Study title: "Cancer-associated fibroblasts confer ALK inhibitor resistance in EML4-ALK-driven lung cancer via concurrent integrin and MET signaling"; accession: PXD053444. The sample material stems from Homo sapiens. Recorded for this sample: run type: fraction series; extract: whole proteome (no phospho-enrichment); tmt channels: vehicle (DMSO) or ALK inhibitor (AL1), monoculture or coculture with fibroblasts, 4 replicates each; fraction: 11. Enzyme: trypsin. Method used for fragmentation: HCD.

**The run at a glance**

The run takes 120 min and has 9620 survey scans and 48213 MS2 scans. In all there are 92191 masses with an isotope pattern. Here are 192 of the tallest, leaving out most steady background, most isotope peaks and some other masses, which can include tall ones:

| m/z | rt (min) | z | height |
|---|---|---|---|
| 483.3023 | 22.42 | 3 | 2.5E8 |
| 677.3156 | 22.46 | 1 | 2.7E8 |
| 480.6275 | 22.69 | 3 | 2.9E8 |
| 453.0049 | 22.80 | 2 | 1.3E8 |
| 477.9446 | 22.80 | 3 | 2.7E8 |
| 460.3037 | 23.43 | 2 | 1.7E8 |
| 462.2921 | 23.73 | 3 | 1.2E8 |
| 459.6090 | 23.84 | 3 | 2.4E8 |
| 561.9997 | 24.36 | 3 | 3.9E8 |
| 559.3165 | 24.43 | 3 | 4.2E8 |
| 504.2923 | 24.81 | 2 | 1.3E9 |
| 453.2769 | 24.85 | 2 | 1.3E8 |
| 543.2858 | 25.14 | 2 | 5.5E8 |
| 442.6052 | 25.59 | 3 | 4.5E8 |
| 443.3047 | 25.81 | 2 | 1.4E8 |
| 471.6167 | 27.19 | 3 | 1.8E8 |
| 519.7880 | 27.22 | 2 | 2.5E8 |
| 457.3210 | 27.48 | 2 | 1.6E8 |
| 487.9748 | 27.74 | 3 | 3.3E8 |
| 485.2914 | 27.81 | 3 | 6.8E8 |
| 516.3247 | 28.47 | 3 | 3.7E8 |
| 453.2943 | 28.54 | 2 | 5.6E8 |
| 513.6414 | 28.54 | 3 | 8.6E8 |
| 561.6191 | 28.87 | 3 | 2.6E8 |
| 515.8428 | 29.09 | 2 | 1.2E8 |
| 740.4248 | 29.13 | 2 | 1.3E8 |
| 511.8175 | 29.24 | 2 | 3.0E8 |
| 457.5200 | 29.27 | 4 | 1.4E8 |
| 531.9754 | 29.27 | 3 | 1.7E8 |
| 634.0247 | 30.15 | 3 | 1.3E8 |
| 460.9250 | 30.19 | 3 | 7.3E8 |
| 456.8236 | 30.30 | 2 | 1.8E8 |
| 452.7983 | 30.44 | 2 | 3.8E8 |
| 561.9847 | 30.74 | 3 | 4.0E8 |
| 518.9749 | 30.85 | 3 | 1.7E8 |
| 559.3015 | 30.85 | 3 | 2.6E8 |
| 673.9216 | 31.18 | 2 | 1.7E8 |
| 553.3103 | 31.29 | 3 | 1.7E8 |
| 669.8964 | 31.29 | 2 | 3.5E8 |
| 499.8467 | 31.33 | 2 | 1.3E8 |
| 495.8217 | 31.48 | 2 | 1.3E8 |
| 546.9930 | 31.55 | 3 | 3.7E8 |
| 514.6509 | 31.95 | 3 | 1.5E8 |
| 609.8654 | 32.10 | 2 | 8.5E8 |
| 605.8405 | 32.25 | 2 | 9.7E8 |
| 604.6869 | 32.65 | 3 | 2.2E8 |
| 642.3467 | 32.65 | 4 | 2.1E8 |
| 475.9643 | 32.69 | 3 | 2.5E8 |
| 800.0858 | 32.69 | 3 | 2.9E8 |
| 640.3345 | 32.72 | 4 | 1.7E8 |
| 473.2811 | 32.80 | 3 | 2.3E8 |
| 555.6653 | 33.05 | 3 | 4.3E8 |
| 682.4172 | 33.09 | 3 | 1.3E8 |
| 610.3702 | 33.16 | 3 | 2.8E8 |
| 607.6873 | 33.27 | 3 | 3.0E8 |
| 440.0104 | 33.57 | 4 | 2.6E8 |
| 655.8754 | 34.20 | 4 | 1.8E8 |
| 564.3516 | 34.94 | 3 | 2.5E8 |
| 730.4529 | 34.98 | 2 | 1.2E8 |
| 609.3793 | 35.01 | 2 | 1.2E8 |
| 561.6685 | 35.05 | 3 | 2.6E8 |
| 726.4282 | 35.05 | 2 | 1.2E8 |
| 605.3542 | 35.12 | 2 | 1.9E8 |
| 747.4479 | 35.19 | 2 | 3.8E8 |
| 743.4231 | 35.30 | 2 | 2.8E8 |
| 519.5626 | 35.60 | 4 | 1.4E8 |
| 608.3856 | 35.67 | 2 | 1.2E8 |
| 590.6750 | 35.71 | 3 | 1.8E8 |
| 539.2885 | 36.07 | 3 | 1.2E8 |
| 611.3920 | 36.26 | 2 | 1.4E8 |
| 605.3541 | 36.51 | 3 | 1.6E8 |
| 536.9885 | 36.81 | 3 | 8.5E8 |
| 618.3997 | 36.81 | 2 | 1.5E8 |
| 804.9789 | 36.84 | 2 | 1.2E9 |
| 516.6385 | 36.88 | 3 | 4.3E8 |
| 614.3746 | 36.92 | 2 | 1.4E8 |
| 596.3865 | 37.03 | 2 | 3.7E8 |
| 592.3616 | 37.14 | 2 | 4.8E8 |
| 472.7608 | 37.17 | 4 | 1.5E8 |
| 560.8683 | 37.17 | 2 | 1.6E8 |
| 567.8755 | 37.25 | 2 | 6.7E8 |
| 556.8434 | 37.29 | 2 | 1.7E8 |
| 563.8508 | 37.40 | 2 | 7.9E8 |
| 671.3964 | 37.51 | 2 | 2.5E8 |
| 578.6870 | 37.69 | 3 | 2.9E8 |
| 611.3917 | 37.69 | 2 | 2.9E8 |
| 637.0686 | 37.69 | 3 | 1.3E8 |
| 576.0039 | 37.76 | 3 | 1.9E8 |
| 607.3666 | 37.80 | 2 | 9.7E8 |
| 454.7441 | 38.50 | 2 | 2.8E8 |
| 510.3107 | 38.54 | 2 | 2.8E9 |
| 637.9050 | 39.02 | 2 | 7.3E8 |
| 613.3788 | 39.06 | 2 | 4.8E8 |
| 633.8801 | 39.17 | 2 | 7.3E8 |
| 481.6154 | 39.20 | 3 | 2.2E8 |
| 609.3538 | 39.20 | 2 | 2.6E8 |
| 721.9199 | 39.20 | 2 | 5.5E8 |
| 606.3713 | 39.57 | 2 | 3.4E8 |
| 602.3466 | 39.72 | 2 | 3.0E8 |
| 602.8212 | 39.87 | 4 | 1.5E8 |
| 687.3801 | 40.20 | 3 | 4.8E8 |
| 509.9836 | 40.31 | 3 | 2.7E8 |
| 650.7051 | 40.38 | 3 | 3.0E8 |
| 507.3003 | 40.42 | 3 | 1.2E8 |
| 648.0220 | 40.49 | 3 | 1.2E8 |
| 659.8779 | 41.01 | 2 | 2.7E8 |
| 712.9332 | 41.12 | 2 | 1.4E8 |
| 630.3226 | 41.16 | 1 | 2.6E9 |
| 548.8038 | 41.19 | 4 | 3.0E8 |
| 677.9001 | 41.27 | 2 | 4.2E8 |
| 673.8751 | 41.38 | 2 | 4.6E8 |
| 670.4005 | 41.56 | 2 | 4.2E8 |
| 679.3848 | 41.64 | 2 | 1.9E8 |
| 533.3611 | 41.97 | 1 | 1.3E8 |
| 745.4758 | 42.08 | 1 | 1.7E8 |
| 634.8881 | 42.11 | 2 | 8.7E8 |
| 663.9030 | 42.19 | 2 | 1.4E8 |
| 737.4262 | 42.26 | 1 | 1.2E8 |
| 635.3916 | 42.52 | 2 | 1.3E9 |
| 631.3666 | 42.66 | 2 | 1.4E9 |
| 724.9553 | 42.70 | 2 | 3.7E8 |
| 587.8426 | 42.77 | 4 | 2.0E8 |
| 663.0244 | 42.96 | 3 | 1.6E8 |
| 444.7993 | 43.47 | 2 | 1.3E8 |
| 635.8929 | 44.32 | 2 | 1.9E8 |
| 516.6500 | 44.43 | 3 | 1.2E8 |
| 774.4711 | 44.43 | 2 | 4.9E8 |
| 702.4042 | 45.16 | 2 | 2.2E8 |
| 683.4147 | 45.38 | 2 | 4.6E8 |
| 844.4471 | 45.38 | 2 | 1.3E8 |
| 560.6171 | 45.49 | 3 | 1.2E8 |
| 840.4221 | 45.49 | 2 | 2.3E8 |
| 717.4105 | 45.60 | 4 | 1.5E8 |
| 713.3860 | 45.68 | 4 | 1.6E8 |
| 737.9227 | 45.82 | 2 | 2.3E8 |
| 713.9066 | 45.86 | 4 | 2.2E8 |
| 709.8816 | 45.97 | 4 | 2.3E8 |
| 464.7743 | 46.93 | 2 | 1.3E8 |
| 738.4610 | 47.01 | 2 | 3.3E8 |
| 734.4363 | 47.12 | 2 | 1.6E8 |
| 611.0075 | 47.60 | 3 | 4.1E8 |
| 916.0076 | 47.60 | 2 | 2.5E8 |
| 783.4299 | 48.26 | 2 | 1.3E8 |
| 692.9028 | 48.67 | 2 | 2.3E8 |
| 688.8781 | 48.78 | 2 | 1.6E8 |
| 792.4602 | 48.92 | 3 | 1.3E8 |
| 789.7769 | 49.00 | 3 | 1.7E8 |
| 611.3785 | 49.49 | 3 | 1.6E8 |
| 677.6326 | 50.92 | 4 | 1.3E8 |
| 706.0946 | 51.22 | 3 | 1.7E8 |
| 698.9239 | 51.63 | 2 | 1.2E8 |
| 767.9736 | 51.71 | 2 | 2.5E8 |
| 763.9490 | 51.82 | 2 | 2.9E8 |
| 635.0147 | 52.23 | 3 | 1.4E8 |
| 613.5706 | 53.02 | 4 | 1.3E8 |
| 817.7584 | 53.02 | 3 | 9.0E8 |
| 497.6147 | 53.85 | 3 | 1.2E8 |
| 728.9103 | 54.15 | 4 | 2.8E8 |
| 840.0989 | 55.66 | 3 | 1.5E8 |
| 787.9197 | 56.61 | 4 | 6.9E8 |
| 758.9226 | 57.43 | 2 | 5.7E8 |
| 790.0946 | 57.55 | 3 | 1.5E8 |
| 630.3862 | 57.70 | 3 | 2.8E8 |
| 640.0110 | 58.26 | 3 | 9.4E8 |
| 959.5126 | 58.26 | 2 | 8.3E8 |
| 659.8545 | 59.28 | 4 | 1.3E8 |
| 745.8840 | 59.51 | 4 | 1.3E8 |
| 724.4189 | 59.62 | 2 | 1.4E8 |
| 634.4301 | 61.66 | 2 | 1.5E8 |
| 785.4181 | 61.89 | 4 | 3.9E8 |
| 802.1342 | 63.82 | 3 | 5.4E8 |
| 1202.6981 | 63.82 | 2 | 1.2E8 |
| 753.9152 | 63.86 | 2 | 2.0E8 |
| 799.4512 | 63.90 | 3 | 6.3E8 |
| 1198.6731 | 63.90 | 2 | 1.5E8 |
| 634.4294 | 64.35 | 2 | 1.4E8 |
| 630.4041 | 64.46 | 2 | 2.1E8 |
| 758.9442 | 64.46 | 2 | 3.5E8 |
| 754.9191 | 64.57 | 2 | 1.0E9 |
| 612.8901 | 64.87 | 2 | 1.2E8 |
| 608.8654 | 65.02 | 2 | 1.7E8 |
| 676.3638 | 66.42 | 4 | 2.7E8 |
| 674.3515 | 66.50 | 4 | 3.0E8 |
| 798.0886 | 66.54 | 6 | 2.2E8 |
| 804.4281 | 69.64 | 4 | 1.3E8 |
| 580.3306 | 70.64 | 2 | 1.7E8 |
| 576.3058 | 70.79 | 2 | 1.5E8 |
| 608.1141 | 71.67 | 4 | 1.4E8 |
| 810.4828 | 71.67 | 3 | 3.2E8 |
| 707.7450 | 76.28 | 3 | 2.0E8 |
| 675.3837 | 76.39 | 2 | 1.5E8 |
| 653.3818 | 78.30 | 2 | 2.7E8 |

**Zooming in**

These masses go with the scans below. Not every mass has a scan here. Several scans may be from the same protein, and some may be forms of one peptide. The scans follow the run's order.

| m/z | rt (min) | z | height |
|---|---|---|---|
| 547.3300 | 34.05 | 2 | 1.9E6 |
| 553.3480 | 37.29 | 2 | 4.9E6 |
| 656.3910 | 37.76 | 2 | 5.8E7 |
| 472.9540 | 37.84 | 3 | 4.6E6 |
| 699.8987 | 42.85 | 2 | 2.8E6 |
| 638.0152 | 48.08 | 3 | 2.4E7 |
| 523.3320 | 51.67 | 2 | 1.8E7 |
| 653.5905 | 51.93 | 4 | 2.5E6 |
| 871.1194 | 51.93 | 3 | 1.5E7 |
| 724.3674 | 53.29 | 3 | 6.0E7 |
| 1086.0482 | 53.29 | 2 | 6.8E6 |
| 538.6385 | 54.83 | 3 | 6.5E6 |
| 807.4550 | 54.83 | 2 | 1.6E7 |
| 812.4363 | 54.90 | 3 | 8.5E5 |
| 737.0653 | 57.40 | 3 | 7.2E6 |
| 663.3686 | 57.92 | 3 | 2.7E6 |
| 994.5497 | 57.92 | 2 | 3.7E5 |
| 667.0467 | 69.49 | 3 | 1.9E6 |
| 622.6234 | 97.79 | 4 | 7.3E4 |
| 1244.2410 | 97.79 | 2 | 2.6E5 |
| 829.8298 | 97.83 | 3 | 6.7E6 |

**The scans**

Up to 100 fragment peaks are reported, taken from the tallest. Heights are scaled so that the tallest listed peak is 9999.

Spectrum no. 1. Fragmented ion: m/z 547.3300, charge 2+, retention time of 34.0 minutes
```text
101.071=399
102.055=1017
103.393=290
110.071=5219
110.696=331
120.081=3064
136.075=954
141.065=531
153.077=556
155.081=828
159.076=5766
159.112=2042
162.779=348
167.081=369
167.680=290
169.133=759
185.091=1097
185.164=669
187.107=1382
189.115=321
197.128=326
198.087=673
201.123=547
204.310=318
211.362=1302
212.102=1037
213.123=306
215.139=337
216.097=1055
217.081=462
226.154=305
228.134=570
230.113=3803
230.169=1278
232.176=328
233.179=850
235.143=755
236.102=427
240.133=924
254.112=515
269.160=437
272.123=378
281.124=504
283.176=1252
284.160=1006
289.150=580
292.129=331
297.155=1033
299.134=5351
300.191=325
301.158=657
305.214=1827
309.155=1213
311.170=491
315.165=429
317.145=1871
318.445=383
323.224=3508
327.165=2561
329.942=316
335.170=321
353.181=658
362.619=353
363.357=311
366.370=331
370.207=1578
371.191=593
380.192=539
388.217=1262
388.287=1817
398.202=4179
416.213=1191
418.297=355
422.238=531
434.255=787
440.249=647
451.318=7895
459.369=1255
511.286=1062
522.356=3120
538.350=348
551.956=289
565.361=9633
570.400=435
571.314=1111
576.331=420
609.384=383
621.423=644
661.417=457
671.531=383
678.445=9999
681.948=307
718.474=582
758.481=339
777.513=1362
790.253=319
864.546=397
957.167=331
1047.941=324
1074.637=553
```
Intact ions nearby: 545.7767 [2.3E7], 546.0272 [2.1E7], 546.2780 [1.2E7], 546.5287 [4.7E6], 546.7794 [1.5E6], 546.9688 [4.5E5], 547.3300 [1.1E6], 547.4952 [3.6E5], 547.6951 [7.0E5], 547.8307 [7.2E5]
Potential peptides:
1. TGASVLNK(tmtpro) | secure
Source protein: ATP-dependent RNA helicase DDX1 (DDX1, Q92499)
Peak annotations:
mz,ion
141.065,b2-H2O
159.076,b2
159.112,internal SV-CO
187.107,internal SV
198.087,internal GAS-H2O
212.102,b3-H2O
216.097,internal GAS
228.134,internal LN
230.113,b3
289.150,a4
299.134,b4-H2O
300.191,internal SVL
305.214,whole tag
315.165,internal GASV
317.145,b4
388.217,a5
398.202,b5-H2O
416.213,b5
451.318,y1
511.286,b6-H2O
565.361,y2
661.417,y3-NH3
678.445,y3
777.513,y4
864.546,y5

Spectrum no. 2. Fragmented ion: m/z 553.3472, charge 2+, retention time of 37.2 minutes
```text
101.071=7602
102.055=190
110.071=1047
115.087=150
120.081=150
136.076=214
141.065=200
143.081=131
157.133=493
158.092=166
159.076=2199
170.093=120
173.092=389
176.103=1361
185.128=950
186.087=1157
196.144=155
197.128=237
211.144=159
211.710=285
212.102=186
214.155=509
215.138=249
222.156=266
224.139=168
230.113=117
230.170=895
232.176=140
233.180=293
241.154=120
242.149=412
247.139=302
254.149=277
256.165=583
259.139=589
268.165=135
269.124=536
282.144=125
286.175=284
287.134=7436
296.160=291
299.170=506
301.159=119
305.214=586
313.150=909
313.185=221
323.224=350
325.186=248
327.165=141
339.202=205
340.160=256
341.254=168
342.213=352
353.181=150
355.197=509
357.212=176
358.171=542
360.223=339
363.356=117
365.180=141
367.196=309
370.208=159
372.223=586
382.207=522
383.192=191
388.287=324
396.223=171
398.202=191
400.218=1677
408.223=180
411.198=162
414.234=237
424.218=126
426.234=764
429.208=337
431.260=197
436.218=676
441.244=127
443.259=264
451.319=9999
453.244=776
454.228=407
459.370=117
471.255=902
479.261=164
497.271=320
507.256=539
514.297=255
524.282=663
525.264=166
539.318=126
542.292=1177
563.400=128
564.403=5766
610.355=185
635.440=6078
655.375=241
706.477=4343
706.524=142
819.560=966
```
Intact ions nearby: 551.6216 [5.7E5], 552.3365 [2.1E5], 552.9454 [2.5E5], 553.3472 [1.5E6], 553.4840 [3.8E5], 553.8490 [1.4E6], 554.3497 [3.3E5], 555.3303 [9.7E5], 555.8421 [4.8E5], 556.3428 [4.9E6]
Potential peptides:
1. TGQLAAIK(tmtpro) | secure
Source protein: TRAF2 and NCK-interacting protein kinase (TNIK, Q9UKE5) (or a close relative)
Peak annotations:
mz,ion
101.071,imm(Q)
115.087,internal AA-CO
141.065,b2-H2O
143.081,internal AA
157.133,internal LA-CO
158.092,internal GQ-CO
159.076,b2
185.128,internal LA
186.087,internal GQ
214.155,internal QL-CO
242.149,internal QL
256.165,internal LAA
259.139,a3
269.124,b3-H2O
287.134,b3
299.170,internal GQL
305.214,whole tag
313.185,internal QLA
370.208,internal GQLA
372.223,a4
382.207,b4-H2O
383.192,b4-NH3
400.218,b4
443.259,a5
451.319,y1
453.244,b5-H2O
454.228,b5-NH3
471.255,b5
514.297,a6
524.282,b6-H2O
525.264,b6-NH3
542.292,b6
564.403,y2
635.440,y3
655.375,b7
706.477,y4
819.560,y5

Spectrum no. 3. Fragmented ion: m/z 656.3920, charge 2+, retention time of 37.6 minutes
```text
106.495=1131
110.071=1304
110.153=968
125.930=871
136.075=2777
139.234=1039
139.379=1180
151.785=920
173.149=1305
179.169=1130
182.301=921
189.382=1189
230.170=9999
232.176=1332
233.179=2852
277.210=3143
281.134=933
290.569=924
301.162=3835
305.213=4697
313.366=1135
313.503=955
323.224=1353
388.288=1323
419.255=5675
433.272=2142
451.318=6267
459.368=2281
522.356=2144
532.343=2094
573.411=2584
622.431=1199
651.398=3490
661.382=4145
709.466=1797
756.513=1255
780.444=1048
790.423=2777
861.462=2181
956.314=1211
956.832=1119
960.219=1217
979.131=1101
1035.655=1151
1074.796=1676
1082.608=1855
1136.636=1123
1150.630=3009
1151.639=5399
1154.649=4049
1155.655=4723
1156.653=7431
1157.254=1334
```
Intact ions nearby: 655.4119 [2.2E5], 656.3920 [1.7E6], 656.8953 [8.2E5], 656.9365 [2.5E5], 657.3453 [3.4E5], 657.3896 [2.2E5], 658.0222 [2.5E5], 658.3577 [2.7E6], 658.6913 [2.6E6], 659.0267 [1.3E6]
Potential peptides:
1. (tmtpro)-AGLDEAK(tmtpro) | probable
Source protein: Tetratricopeptide repeat protein 39C (TTC39C, Q8N584)
Peak annotations:
mz,ion
305.213,whole tag
433.272,b2
451.318,y1
522.356,y2
651.398,y3
661.382,b4
790.423,b5
861.462,b6

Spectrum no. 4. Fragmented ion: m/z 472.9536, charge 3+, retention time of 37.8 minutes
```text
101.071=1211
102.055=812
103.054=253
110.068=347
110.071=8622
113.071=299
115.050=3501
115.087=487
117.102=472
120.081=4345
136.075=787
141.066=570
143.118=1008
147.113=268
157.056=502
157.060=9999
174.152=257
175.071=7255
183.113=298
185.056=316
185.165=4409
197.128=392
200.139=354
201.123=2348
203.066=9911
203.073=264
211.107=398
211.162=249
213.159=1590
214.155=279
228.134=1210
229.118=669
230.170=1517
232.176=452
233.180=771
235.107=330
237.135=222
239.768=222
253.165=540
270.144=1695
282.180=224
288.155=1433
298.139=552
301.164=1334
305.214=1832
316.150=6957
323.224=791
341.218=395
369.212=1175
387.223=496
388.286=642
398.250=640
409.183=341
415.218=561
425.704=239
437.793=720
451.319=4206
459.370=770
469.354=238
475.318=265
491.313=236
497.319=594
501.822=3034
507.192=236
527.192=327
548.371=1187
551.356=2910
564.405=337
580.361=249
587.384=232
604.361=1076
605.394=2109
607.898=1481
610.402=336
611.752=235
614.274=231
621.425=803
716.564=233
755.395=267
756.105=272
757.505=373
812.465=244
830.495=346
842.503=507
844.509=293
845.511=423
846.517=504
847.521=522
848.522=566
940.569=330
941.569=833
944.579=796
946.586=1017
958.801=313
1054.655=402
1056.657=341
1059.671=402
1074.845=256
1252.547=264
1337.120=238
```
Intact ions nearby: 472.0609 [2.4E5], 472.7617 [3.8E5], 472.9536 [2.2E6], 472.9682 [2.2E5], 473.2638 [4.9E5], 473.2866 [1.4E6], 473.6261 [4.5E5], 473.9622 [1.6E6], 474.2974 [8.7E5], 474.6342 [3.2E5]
Potential peptides:
1. SDIVQLRGPK(tmtpro) | secure
Source protein: Vigilin (HDLBP, Q00341)
Peak annotations:
mz,ion
101.071,imm(Q)
175.071,a2
185.056,b2-H2O
203.066,b2
288.155,a3
298.139,b3-H2O
305.214,whole tag
316.150,b3
341.218,internal IVQ
387.223,a4
398.250,internal QLR
415.218,b4
437.793,y5²⁺
451.319,y1
497.319,internal VQLR
501.822,y6²⁺
548.371,y2
551.356,y7²⁺
587.384,y3-H2O
605.394,y3
607.898,y8²⁺
812.465,b7

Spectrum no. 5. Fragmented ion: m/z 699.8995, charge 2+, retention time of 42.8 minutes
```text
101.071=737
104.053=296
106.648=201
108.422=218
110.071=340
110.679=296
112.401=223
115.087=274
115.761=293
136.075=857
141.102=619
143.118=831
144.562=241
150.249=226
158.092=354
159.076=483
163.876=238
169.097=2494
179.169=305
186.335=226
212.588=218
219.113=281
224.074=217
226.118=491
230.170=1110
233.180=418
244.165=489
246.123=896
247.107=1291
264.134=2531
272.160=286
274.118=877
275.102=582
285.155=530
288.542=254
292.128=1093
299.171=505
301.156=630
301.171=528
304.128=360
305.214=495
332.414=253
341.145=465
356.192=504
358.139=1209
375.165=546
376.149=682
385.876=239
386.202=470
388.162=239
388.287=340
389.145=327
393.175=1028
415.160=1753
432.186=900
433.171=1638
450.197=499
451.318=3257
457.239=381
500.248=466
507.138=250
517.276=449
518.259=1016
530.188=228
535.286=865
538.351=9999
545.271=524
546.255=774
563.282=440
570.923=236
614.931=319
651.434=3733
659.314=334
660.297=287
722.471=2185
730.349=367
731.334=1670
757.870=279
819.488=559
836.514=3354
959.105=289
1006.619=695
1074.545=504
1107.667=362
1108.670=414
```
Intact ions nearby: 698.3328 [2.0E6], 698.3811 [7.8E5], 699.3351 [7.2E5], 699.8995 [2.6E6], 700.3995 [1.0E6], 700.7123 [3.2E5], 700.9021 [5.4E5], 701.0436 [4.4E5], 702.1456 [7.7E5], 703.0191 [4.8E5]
Potential peptides:
1. QYTGINAISK(tmtpro) | secure
Source protein: Actin-related protein 3 (ACTR3, P61158)
Peak annotations:
mz,ion
101.071,a1
136.075,imm(Y)
159.076,internal TG
264.134,a2
272.160,internal TGI
274.118,b2-H2O
275.102,b2-NH3
285.155,internal GIN
292.128,b2
299.171,internal INA
305.214,whole tag
356.192,internal GINA
375.165,b3-H2O
376.149,b3-NH3
386.202,internal TGIN
393.175,b3
432.186,b4-H2O
433.171,b4-NH3
450.197,b4
451.318,y1
535.286,a5
538.351,y2
545.271,b5-H2O
546.255,b5-NH3
563.282,b5
651.434,y3
659.314,b6-H2O
660.297,b6-NH3
722.471,y4
730.349,b7-H2O
731.334,b7-NH3
819.488,y5-NH3
836.514,y5
1006.619,y7
1107.667,y8
1108.670,y8 M+1

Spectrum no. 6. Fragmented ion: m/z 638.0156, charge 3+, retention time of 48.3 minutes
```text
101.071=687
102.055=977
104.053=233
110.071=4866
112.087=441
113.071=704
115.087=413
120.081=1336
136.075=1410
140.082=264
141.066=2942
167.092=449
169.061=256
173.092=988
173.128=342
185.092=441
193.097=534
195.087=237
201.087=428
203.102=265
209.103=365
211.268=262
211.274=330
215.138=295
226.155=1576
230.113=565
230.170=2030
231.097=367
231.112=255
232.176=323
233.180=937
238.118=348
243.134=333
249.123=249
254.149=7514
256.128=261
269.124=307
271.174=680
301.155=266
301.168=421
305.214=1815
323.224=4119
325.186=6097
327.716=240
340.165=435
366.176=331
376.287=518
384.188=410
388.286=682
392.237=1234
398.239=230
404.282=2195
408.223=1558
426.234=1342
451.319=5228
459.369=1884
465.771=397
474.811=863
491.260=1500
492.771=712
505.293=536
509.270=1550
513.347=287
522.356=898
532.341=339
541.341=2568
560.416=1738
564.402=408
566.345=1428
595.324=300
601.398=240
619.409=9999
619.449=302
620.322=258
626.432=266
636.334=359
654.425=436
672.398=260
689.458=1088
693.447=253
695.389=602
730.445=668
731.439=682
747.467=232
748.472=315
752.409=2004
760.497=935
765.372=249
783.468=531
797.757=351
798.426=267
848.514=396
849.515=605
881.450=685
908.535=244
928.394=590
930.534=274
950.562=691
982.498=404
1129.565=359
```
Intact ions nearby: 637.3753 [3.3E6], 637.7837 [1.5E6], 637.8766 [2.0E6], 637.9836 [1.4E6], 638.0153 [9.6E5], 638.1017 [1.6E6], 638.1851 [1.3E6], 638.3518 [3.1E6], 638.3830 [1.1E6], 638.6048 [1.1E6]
Potential peptides:
1. (tmtpro)-VHIEFTEGEDK(tmtpro) | secure
Source protein: Vigilin (HDLBP, Q00341)
Peak annotations:
mz,ion
102.055,imm(E)
110.071,imm(H)
120.081,imm(F)
271.174,b2²⁺
305.214,whole tag
327.716,b3²⁺
376.287,a1
392.237,b4²⁺
404.282,b1
451.319,y1
465.771,b5²⁺
513.347,a2
541.341,b2
566.345,y2
626.432,a3
654.425,b3
695.389,y3
752.409,y4
783.468,b4
881.450,y5
930.534,b5
982.498,y6
1129.565,y7

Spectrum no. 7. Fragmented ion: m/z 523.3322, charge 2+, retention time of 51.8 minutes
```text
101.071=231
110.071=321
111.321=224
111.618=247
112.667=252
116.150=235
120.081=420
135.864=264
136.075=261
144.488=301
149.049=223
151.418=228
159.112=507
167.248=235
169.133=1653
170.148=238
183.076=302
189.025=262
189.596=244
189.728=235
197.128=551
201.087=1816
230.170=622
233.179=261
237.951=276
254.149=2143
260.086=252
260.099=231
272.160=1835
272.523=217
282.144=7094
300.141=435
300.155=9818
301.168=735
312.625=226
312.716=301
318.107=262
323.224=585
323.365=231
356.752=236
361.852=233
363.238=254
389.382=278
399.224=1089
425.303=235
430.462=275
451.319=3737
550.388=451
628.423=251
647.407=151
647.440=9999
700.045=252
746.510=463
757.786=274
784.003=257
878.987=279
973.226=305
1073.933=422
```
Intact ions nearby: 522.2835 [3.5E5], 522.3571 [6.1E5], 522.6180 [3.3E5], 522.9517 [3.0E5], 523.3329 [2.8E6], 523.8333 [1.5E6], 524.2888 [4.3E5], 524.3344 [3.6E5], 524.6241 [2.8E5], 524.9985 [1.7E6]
Potential peptides:
1. (ac)-ASVVPVK(tmtpro) | secure
Source protein: Isoform 2 of ATP synthase F(0) complex subunit f, mitochondrial (ATP5MF, P56134-2)
Peak annotations:
mz,ion
169.133,internal VP-CO
183.076,b2-H2O
197.128,internal VP
201.087,b2
272.160,a3
282.144,b3-H2O
300.155,b3
399.224,b4
451.319,y1
550.388,y2
647.440,y3
746.510,y4

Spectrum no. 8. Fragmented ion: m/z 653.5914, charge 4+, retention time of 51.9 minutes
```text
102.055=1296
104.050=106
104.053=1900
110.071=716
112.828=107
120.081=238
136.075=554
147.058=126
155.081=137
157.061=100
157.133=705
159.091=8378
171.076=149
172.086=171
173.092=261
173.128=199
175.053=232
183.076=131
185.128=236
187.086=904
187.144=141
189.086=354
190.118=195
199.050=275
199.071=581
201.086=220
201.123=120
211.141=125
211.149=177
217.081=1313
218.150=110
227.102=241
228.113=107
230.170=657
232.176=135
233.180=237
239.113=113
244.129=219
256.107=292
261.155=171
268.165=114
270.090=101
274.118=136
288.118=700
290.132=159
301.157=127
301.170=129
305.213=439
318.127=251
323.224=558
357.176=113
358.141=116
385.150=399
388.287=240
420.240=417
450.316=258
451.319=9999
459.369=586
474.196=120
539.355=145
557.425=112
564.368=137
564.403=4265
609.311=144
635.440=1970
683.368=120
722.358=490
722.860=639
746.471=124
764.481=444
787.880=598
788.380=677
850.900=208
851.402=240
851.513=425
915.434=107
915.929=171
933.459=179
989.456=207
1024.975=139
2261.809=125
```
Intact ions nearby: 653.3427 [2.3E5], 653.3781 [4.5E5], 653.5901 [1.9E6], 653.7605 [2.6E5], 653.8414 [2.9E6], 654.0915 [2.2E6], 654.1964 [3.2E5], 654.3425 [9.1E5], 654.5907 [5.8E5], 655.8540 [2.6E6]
Potential peptides:
1. (tmtpro)-DNTRPGANSPEMWSEAIK(tmtpro) | secure
Source protein: ATP-dependent RNA helicase DDX1 (DDX1, Q92499)
Peak annotations:
mz,ion
102.055,imm(E)
104.053,imm(M)
155.081,internal PG
157.133,internal AI-CO
159.091,imm(W)
173.092,internal EA-CO
183.076,internal EA-H2O
185.128,internal AI
189.086,internal SE-CO
199.071,internal SE-H2O
201.086,internal EA
217.081,internal SE
227.102,internal PE
256.107,internal WS-H2O
274.118,internal WS
288.118,internal SEA
290.132,internal MW-CO
305.213,whole tag
318.127,internal MW
358.141,internal PEM
420.240,b1
451.319,y1
474.196,internal WSEA
564.403,y2
609.311,b9²⁺
635.440,y3
722.358,b11²⁺
722.860,b11²⁺ M+1
746.471,y4-H2O
764.481,y4
787.880,b12²⁺
788.380,b12²⁺ M+1
851.513,y5
915.434,b14-H2O²⁺
915.929,b14-NH3²⁺

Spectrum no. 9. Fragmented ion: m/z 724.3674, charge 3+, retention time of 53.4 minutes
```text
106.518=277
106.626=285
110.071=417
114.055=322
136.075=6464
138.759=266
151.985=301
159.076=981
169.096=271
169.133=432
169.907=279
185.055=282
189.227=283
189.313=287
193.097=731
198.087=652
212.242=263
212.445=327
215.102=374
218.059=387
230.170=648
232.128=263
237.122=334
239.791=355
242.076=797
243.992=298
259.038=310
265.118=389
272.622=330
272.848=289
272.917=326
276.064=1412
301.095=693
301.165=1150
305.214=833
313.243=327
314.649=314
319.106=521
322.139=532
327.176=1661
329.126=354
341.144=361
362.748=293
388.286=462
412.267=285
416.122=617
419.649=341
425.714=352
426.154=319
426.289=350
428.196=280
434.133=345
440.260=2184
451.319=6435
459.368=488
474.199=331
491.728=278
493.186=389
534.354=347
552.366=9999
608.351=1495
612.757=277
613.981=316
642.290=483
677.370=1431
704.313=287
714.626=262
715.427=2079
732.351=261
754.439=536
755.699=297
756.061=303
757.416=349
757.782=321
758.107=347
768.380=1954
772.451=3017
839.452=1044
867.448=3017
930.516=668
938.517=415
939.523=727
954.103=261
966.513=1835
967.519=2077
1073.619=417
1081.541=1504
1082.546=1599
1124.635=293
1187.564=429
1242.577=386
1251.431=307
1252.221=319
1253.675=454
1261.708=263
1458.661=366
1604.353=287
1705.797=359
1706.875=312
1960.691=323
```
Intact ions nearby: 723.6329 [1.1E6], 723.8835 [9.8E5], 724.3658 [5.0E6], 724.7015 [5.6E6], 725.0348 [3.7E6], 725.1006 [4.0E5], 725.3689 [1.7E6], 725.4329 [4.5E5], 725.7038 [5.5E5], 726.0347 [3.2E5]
Potential peptides:
1. (ac)-AGRLPAC(cam)VVDC(cam)GTGYTK(tmtpro) | secure
Source protein: Actin-related protein 3 (ACTR3, P61158)
Peak annotations:
mz,ion
114.055,b1
136.075,imm(Y)
159.076,internal GT
169.096,internal PA
215.102,internal VD
218.059,internal C(cam)G
237.122,internal YT-CO
265.118,internal YT
276.064,internal DC(cam)
301.095,internal C(cam)GT-H2O
305.214,whole tag
319.106,internal C(cam)GT
322.139,internal TGY
327.176,b3
329.126,internal PAC(cam)
412.267,a4
425.714,b8-NH3²⁺
428.196,internal PAC(cam)V
434.133,internal DC(cam)GT
440.260,b4
451.319,y1
474.199,internal C(cam)VVD
534.354,y2-H2O
552.366,y2
608.351,b6
642.290,internal PAC(cam)VVD
715.427,y3
754.439,y4-H2O
768.380,b7
772.451,y4
839.452,a8
867.448,b8
930.516,y6
938.517,a9
966.513,b9
967.519,b9 M+1
1081.541,b10
1082.546,b10 M+1
1187.564,y8-H2O

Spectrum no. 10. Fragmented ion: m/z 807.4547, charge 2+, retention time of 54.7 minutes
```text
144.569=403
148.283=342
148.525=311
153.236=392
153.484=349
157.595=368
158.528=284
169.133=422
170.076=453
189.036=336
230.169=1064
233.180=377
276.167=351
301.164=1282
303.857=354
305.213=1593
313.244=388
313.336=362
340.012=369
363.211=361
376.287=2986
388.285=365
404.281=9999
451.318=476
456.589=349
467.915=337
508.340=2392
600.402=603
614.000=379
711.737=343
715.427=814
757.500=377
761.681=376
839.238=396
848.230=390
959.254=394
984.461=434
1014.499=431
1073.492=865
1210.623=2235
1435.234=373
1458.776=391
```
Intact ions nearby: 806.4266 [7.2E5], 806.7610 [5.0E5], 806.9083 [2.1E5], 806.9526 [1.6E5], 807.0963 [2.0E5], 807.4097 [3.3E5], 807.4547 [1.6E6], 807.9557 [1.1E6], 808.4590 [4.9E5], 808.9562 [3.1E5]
Potential peptides:
1. (tmtpro)-VPVDEFDGK(tmtpro) | probable
Source protein: ATP-dependent RNA helicase DDX1 (DDX1, Q92499)
Peak annotations:
mz,ion
305.213,whole tag
376.287,a1
404.281,b1
451.318,y1
508.340,y2
600.402,b3
715.427,b4
1014.499,y6
1210.623,y8

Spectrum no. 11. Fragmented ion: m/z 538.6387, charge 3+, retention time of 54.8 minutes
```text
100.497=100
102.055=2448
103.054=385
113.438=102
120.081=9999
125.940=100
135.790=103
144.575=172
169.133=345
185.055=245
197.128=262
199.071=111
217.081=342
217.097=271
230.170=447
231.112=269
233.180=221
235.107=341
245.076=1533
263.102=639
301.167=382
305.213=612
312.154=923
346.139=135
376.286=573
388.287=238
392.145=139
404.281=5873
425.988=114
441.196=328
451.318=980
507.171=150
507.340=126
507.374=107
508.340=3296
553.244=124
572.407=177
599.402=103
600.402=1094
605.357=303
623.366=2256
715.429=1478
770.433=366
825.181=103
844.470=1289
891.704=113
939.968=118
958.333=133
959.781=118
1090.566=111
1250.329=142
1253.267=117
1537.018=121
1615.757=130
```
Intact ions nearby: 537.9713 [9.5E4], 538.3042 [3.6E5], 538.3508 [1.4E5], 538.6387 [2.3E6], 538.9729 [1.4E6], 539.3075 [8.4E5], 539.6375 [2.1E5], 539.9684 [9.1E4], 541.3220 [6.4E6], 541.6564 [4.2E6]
Same neutral mass as scan 10, at another charge and at about the same time. The peaks in common include that scan's b1, b3, b4, y1 and y2.
Potential peptides:
1. (tmtpro)-VPVDEFDGK(tmtpro) | secure
Source protein: ATP-dependent RNA helicase DDX1 (DDX1, Q92499)
Peak annotations:
mz,ion
102.055,imm(E)
120.081,imm(F)
169.133,internal PV-CO
197.128,internal PV
217.081,internal DE-CO
235.107,internal FD-CO
245.076,internal DE
263.102,internal FD
305.213,whole tag
312.154,internal PVD
376.286,a1
392.145,internal DEF
404.281,b1
441.196,internal PVDE
451.318,y1
507.171,internal DEFD
508.340,y2
572.407,a3
600.402,b3
605.357,y3-H2O
623.366,y3
715.429,b4
770.433,y4
844.470,b5

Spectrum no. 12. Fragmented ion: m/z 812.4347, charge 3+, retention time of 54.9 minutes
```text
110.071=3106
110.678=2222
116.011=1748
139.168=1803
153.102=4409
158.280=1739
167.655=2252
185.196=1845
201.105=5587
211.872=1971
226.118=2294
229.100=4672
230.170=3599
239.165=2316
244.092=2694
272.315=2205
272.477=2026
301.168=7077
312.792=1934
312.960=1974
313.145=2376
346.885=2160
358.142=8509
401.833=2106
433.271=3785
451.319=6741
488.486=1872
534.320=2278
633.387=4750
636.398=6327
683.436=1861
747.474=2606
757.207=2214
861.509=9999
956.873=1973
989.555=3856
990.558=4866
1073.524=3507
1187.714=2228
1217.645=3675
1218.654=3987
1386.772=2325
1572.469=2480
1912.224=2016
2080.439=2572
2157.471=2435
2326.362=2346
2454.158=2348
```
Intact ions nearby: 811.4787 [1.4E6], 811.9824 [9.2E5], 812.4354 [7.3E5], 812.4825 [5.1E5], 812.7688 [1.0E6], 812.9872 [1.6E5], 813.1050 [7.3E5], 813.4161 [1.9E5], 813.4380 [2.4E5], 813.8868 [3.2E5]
Potential peptides:
1. (tmtpro)-QTVIQDPMPMEPQGQK(tmtpro) | secure
Source protein: Golgi-specific brefeldin A-resistance guanine nucleotide exchange factor 1 (GBF1, Q92538)
Peak annotations:
mz,ion
358.142,internal PME
433.271,b1
451.319,y1
534.320,b2
633.387,b3
636.398,y3
861.509,y5
989.555,b6
990.558,y6
1217.645,b8
1218.654,y8

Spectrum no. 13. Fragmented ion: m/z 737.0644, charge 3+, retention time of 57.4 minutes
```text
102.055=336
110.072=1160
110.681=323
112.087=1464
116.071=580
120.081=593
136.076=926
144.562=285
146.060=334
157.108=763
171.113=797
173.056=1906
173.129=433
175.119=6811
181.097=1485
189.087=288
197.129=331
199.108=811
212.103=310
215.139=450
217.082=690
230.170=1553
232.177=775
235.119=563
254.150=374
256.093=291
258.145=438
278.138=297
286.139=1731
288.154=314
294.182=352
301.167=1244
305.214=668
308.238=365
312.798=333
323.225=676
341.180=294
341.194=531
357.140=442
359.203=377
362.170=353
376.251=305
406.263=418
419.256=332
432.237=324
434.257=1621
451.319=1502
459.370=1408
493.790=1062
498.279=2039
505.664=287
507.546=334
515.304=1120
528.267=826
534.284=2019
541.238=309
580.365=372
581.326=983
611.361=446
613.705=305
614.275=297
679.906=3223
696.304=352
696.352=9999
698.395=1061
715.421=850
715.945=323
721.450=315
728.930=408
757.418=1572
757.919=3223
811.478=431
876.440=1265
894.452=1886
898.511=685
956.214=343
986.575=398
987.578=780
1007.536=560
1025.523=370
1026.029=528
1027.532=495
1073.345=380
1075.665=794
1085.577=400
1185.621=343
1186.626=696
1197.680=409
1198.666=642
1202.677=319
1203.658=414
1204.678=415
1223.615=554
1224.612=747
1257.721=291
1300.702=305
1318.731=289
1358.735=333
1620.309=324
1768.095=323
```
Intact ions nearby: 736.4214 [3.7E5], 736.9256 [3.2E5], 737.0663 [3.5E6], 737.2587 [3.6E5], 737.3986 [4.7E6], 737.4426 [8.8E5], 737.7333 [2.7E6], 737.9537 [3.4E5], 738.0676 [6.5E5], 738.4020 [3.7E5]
Potential peptides:
1. (tmtpro)-EFDPTITDASLSLPSRR | secure
Source protein: Caldesmon (CALD1, Q05682)
Peak annotations:
mz,ion
102.055,imm(E)
112.087,imm(R-NH3)
120.081,imm(F)
157.108,y1-H2O
171.113,internal PT-CO
175.119,y1
181.097,internal PT-H2O
189.087,internal TD-CO
197.129,internal TI-H2O
199.108,internal PT
215.139,internal TI
217.082,internal TD
288.154,internal SLS
305.214,whole tag
341.194,internal PSR
406.263,a1
434.257,b1
493.790,y9²⁺
498.279,y4-NH3
515.304,y4
528.267,internal PTITD
581.326,b2
611.361,y5-NH3
696.352,b3
698.395,y6-NH3
715.421,y6
757.418,y14²⁺
811.478,y7-NH3
876.440,b5-H2O
894.452,b5
898.511,y8-NH3
986.575,y9
1007.536,b6
1185.621,y11-NH3
1223.615,b8
1224.612,b8 M+1

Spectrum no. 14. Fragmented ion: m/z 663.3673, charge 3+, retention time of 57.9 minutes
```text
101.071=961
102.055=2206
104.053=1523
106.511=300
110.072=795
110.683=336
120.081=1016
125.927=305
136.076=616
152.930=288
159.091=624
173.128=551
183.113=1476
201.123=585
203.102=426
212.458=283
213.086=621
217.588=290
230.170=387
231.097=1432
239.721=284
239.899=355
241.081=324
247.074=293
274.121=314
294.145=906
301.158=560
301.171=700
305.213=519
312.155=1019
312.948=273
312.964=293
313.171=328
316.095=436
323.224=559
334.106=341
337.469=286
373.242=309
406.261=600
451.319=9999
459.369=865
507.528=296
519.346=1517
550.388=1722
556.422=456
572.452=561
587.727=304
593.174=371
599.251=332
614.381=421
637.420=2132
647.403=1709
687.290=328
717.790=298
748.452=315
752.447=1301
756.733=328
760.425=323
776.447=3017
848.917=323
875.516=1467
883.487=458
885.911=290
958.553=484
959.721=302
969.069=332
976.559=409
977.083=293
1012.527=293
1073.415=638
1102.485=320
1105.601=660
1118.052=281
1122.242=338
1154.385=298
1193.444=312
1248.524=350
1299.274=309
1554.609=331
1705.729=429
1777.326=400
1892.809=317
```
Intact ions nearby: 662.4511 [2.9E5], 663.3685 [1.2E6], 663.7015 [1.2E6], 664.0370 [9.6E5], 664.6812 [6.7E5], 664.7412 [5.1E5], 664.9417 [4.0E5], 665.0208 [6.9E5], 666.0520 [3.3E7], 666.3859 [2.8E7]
Potential peptides:
1. (tmtpro)-TLQEVTEMDSVK(tmtpro) | secure
Source protein: Epiplakin (EPPK1, P58107)
Peak annotations:
mz,ion
101.071,imm(Q)
102.055,imm(E)
104.053,imm(M)
173.128,internal VT-CO
183.113,internal VT-H2O
201.123,internal VT
203.102,internal TE-CO
213.086,internal TE-H2O
231.097,internal TE
247.074,internal MD
305.213,whole tag
316.095,internal MDS-H2O
334.106,internal MDS
406.261,b1
451.319,y1
519.346,b2
550.388,y2
637.420,y3
647.403,b3
748.452,a4
752.447,y4
776.447,b4
875.516,b5
883.487,y5
958.553,b6-H2O
976.559,b6
1012.527,y6
1105.601,b7

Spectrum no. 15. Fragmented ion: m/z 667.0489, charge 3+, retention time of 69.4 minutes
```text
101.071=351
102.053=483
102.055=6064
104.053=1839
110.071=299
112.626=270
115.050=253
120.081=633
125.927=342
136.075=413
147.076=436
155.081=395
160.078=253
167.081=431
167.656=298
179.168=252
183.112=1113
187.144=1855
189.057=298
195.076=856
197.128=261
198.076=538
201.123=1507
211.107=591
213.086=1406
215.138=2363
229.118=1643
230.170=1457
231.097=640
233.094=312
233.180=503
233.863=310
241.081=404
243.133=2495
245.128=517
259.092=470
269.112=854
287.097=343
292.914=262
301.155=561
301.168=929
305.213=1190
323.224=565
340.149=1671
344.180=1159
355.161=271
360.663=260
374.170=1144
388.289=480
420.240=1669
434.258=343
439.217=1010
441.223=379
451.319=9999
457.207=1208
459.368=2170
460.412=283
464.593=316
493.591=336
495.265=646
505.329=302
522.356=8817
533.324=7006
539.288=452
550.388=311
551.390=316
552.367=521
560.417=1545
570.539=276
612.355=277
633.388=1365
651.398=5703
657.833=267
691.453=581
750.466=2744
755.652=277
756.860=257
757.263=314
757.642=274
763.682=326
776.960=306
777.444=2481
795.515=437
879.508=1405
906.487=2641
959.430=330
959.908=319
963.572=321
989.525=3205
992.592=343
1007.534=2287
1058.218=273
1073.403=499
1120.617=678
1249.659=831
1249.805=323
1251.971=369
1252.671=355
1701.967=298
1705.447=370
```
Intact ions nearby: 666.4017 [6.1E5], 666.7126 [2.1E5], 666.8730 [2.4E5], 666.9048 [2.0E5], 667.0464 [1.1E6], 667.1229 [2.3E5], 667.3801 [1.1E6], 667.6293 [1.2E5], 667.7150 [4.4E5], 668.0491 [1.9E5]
Potential peptides:
1. (tmtpro)-DLPFETLEVEAK(tmtpro) | secure
Source protein: Large ribosomal subunit protein mL39 (MRPL39, Q9NYK5)
Peak annotations:
mz,ion
102.055,imm(E)
120.081,imm(F)
187.144,internal TL-CO
197.128,internal TL-H2O
201.123,internal EV-CO
211.107,internal EV-H2O
213.086,internal ET-H2O
215.138,internal TL
229.118,internal EV
231.097,internal ET
243.133,internal LE
245.128,internal PF
305.213,whole tag
344.180,internal ETL
374.170,internal PFE
420.240,b1
451.319,y1
505.329,a2
522.356,y2
533.324,b2
633.388,y3-H2O
651.398,y3
750.466,y4
777.444,b4
879.508,y5
906.487,b5
989.525,b6-H2O
992.592,y6
1007.534,b6
1120.617,b7
1249.659,b8

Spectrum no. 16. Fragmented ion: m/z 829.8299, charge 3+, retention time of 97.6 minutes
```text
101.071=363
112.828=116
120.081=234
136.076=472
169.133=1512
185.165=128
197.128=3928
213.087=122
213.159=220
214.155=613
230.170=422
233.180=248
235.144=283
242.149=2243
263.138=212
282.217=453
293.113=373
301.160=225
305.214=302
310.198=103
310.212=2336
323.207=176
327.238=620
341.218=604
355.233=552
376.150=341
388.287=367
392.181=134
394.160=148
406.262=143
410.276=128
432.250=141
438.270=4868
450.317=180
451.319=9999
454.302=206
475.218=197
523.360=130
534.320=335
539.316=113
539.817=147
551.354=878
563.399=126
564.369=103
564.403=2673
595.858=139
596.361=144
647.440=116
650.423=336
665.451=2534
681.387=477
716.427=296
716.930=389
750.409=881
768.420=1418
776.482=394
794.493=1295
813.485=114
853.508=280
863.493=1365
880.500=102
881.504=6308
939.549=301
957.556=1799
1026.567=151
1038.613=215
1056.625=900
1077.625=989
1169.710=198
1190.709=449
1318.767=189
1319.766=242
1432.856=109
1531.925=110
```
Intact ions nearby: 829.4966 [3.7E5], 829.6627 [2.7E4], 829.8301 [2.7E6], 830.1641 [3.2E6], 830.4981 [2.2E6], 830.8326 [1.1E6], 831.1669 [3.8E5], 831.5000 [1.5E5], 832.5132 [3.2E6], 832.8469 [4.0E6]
Potential peptides:
1. (tmtpro)-TGAFSIPVIQIVYETLK(tmtpro) | secure
Source protein: ATP-dependent RNA helicase DDX1 (DDX1, Q92499)
Peak annotations:
mz,ion
101.071,imm(Q)
120.081,imm(F)
136.076,imm(Y)
169.133,internal PV-CO
185.165,internal VI-CO
197.128,internal PV
213.159,internal VI
214.155,internal IQ-CO
235.144,internal VY-CO
242.149,internal IQ
263.138,internal VY
293.113,internal YE
305.214,whole tag
310.212,internal IPV
341.218,internal VIQ
355.233,internal IQI
376.150,internal YET-H2O
392.181,internal VYE
394.160,internal YET
406.262,b1
438.270,internal PVIQ
451.319,y1
454.302,internal VIQI
534.320,b3
551.354,internal PVIQI
564.403,y2
647.440,y3-H2O
650.423,internal PVIQIV
665.451,y3
681.387,b4
750.409,b5-H2O
768.420,b5
776.482,y4-H2O
794.493,y4
853.508,a6
863.493,b6-H2O
881.504,b6
939.549,y5-H2O
957.556,y5
1038.613,y6-H2O
1056.625,y6
1077.625,b8
1169.710,y7
1190.709,b9
1318.767,b10
1319.766,b10 M+1

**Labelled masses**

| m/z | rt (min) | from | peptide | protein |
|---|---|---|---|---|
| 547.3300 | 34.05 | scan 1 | TGASVLNK(tmtpro) | DDX1 |
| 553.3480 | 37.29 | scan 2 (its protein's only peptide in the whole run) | TGQLAAIK(tmtpro) | TNIK (or a close relative) (rests on one peptide) |
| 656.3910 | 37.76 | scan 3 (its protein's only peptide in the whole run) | (tmtpro)-AGLDEAK(tmtpro) | TTC39C (rests on one peptide) |
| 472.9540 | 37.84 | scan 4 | SDIVQLRGPK(tmtpro) | HDLBP |
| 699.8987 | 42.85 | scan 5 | QYTGINAISK(tmtpro) | ACTR3 |
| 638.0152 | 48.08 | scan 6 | (tmtpro)-VHIEFTEGEDK(tmtpro) | HDLBP |
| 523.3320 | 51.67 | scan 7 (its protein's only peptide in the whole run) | (ac)-ASVVPVK(tmtpro) | ATP5MF (rests on one peptide) |
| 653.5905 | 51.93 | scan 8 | (tmtpro)-DNTRPGANSPEMWSEAIK(tmtpro) | DDX1 |
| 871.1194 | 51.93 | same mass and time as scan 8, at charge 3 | (tmtpro)-DNTRPGANSPEMWSEAIK(tmtpro) | DDX1 |
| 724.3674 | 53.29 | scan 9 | (ac)-AGRLPAC(cam)VVDC(cam)GTGYTK(tmtpro) | ACTR3 |
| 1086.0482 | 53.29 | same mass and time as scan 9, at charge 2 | (ac)-AGRLPAC(cam)VVDC(cam)GTGYTK(tmtpro) | ACTR3 |
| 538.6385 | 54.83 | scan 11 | (tmtpro)-VPVDEFDGK(tmtpro) | DDX1 |
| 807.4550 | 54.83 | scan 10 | (tmtpro)-VPVDEFDGK(tmtpro) | DDX1 |
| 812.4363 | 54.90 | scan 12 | (tmtpro)-QTVIQDPMPMEPQGQK(tmtpro) | GBF1 |
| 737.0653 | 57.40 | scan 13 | (tmtpro)-EFDPTITDASLSLPSRR | CALD1 |
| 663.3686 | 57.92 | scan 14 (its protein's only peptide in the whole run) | (tmtpro)-TLQEVTEMDSVK(tmtpro) | EPPK1 (rests on one peptide) |
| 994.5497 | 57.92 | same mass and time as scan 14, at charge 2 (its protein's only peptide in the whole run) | (tmtpro)-TLQEVTEMDSVK(tmtpro) | EPPK1 (rests on one peptide) |
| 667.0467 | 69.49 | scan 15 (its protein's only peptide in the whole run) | (tmtpro)-DLPFETLEVEAK(tmtpro) | MRPL39 (rests on one peptide) |
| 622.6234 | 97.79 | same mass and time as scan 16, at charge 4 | (tmtpro)-TGAFSIPVIQIVYETLK(tmtpro) | DDX1 |
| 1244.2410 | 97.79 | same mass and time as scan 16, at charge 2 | (tmtpro)-TGAFSIPVIQIVYETLK(tmtpro) | DDX1 |
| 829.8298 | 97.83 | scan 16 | (tmtpro)-TGAFSIPVIQIVYETLK(tmtpro) | DDX1 |

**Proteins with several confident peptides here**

- Scans 1, 8, 10, 11 and 16: 4 peptides of ATP-dependent RNA helicase DDX1 (DDX1, Q92499). These scans cover residues 53-69, 83-90, 473-490 and 679-687 of its 740 residues.
- Scans 4 and 6: 2 peptides of Vigilin (HDLBP, Q00341). These scans cover residues 397-407 and 551-560 of its 1268 residues.
- Scans 5 and 9: 2 peptides of Actin-related protein 3 (ACTR3, P61158). These scans cover residues 2-18 and 255-264 of its 418 residues.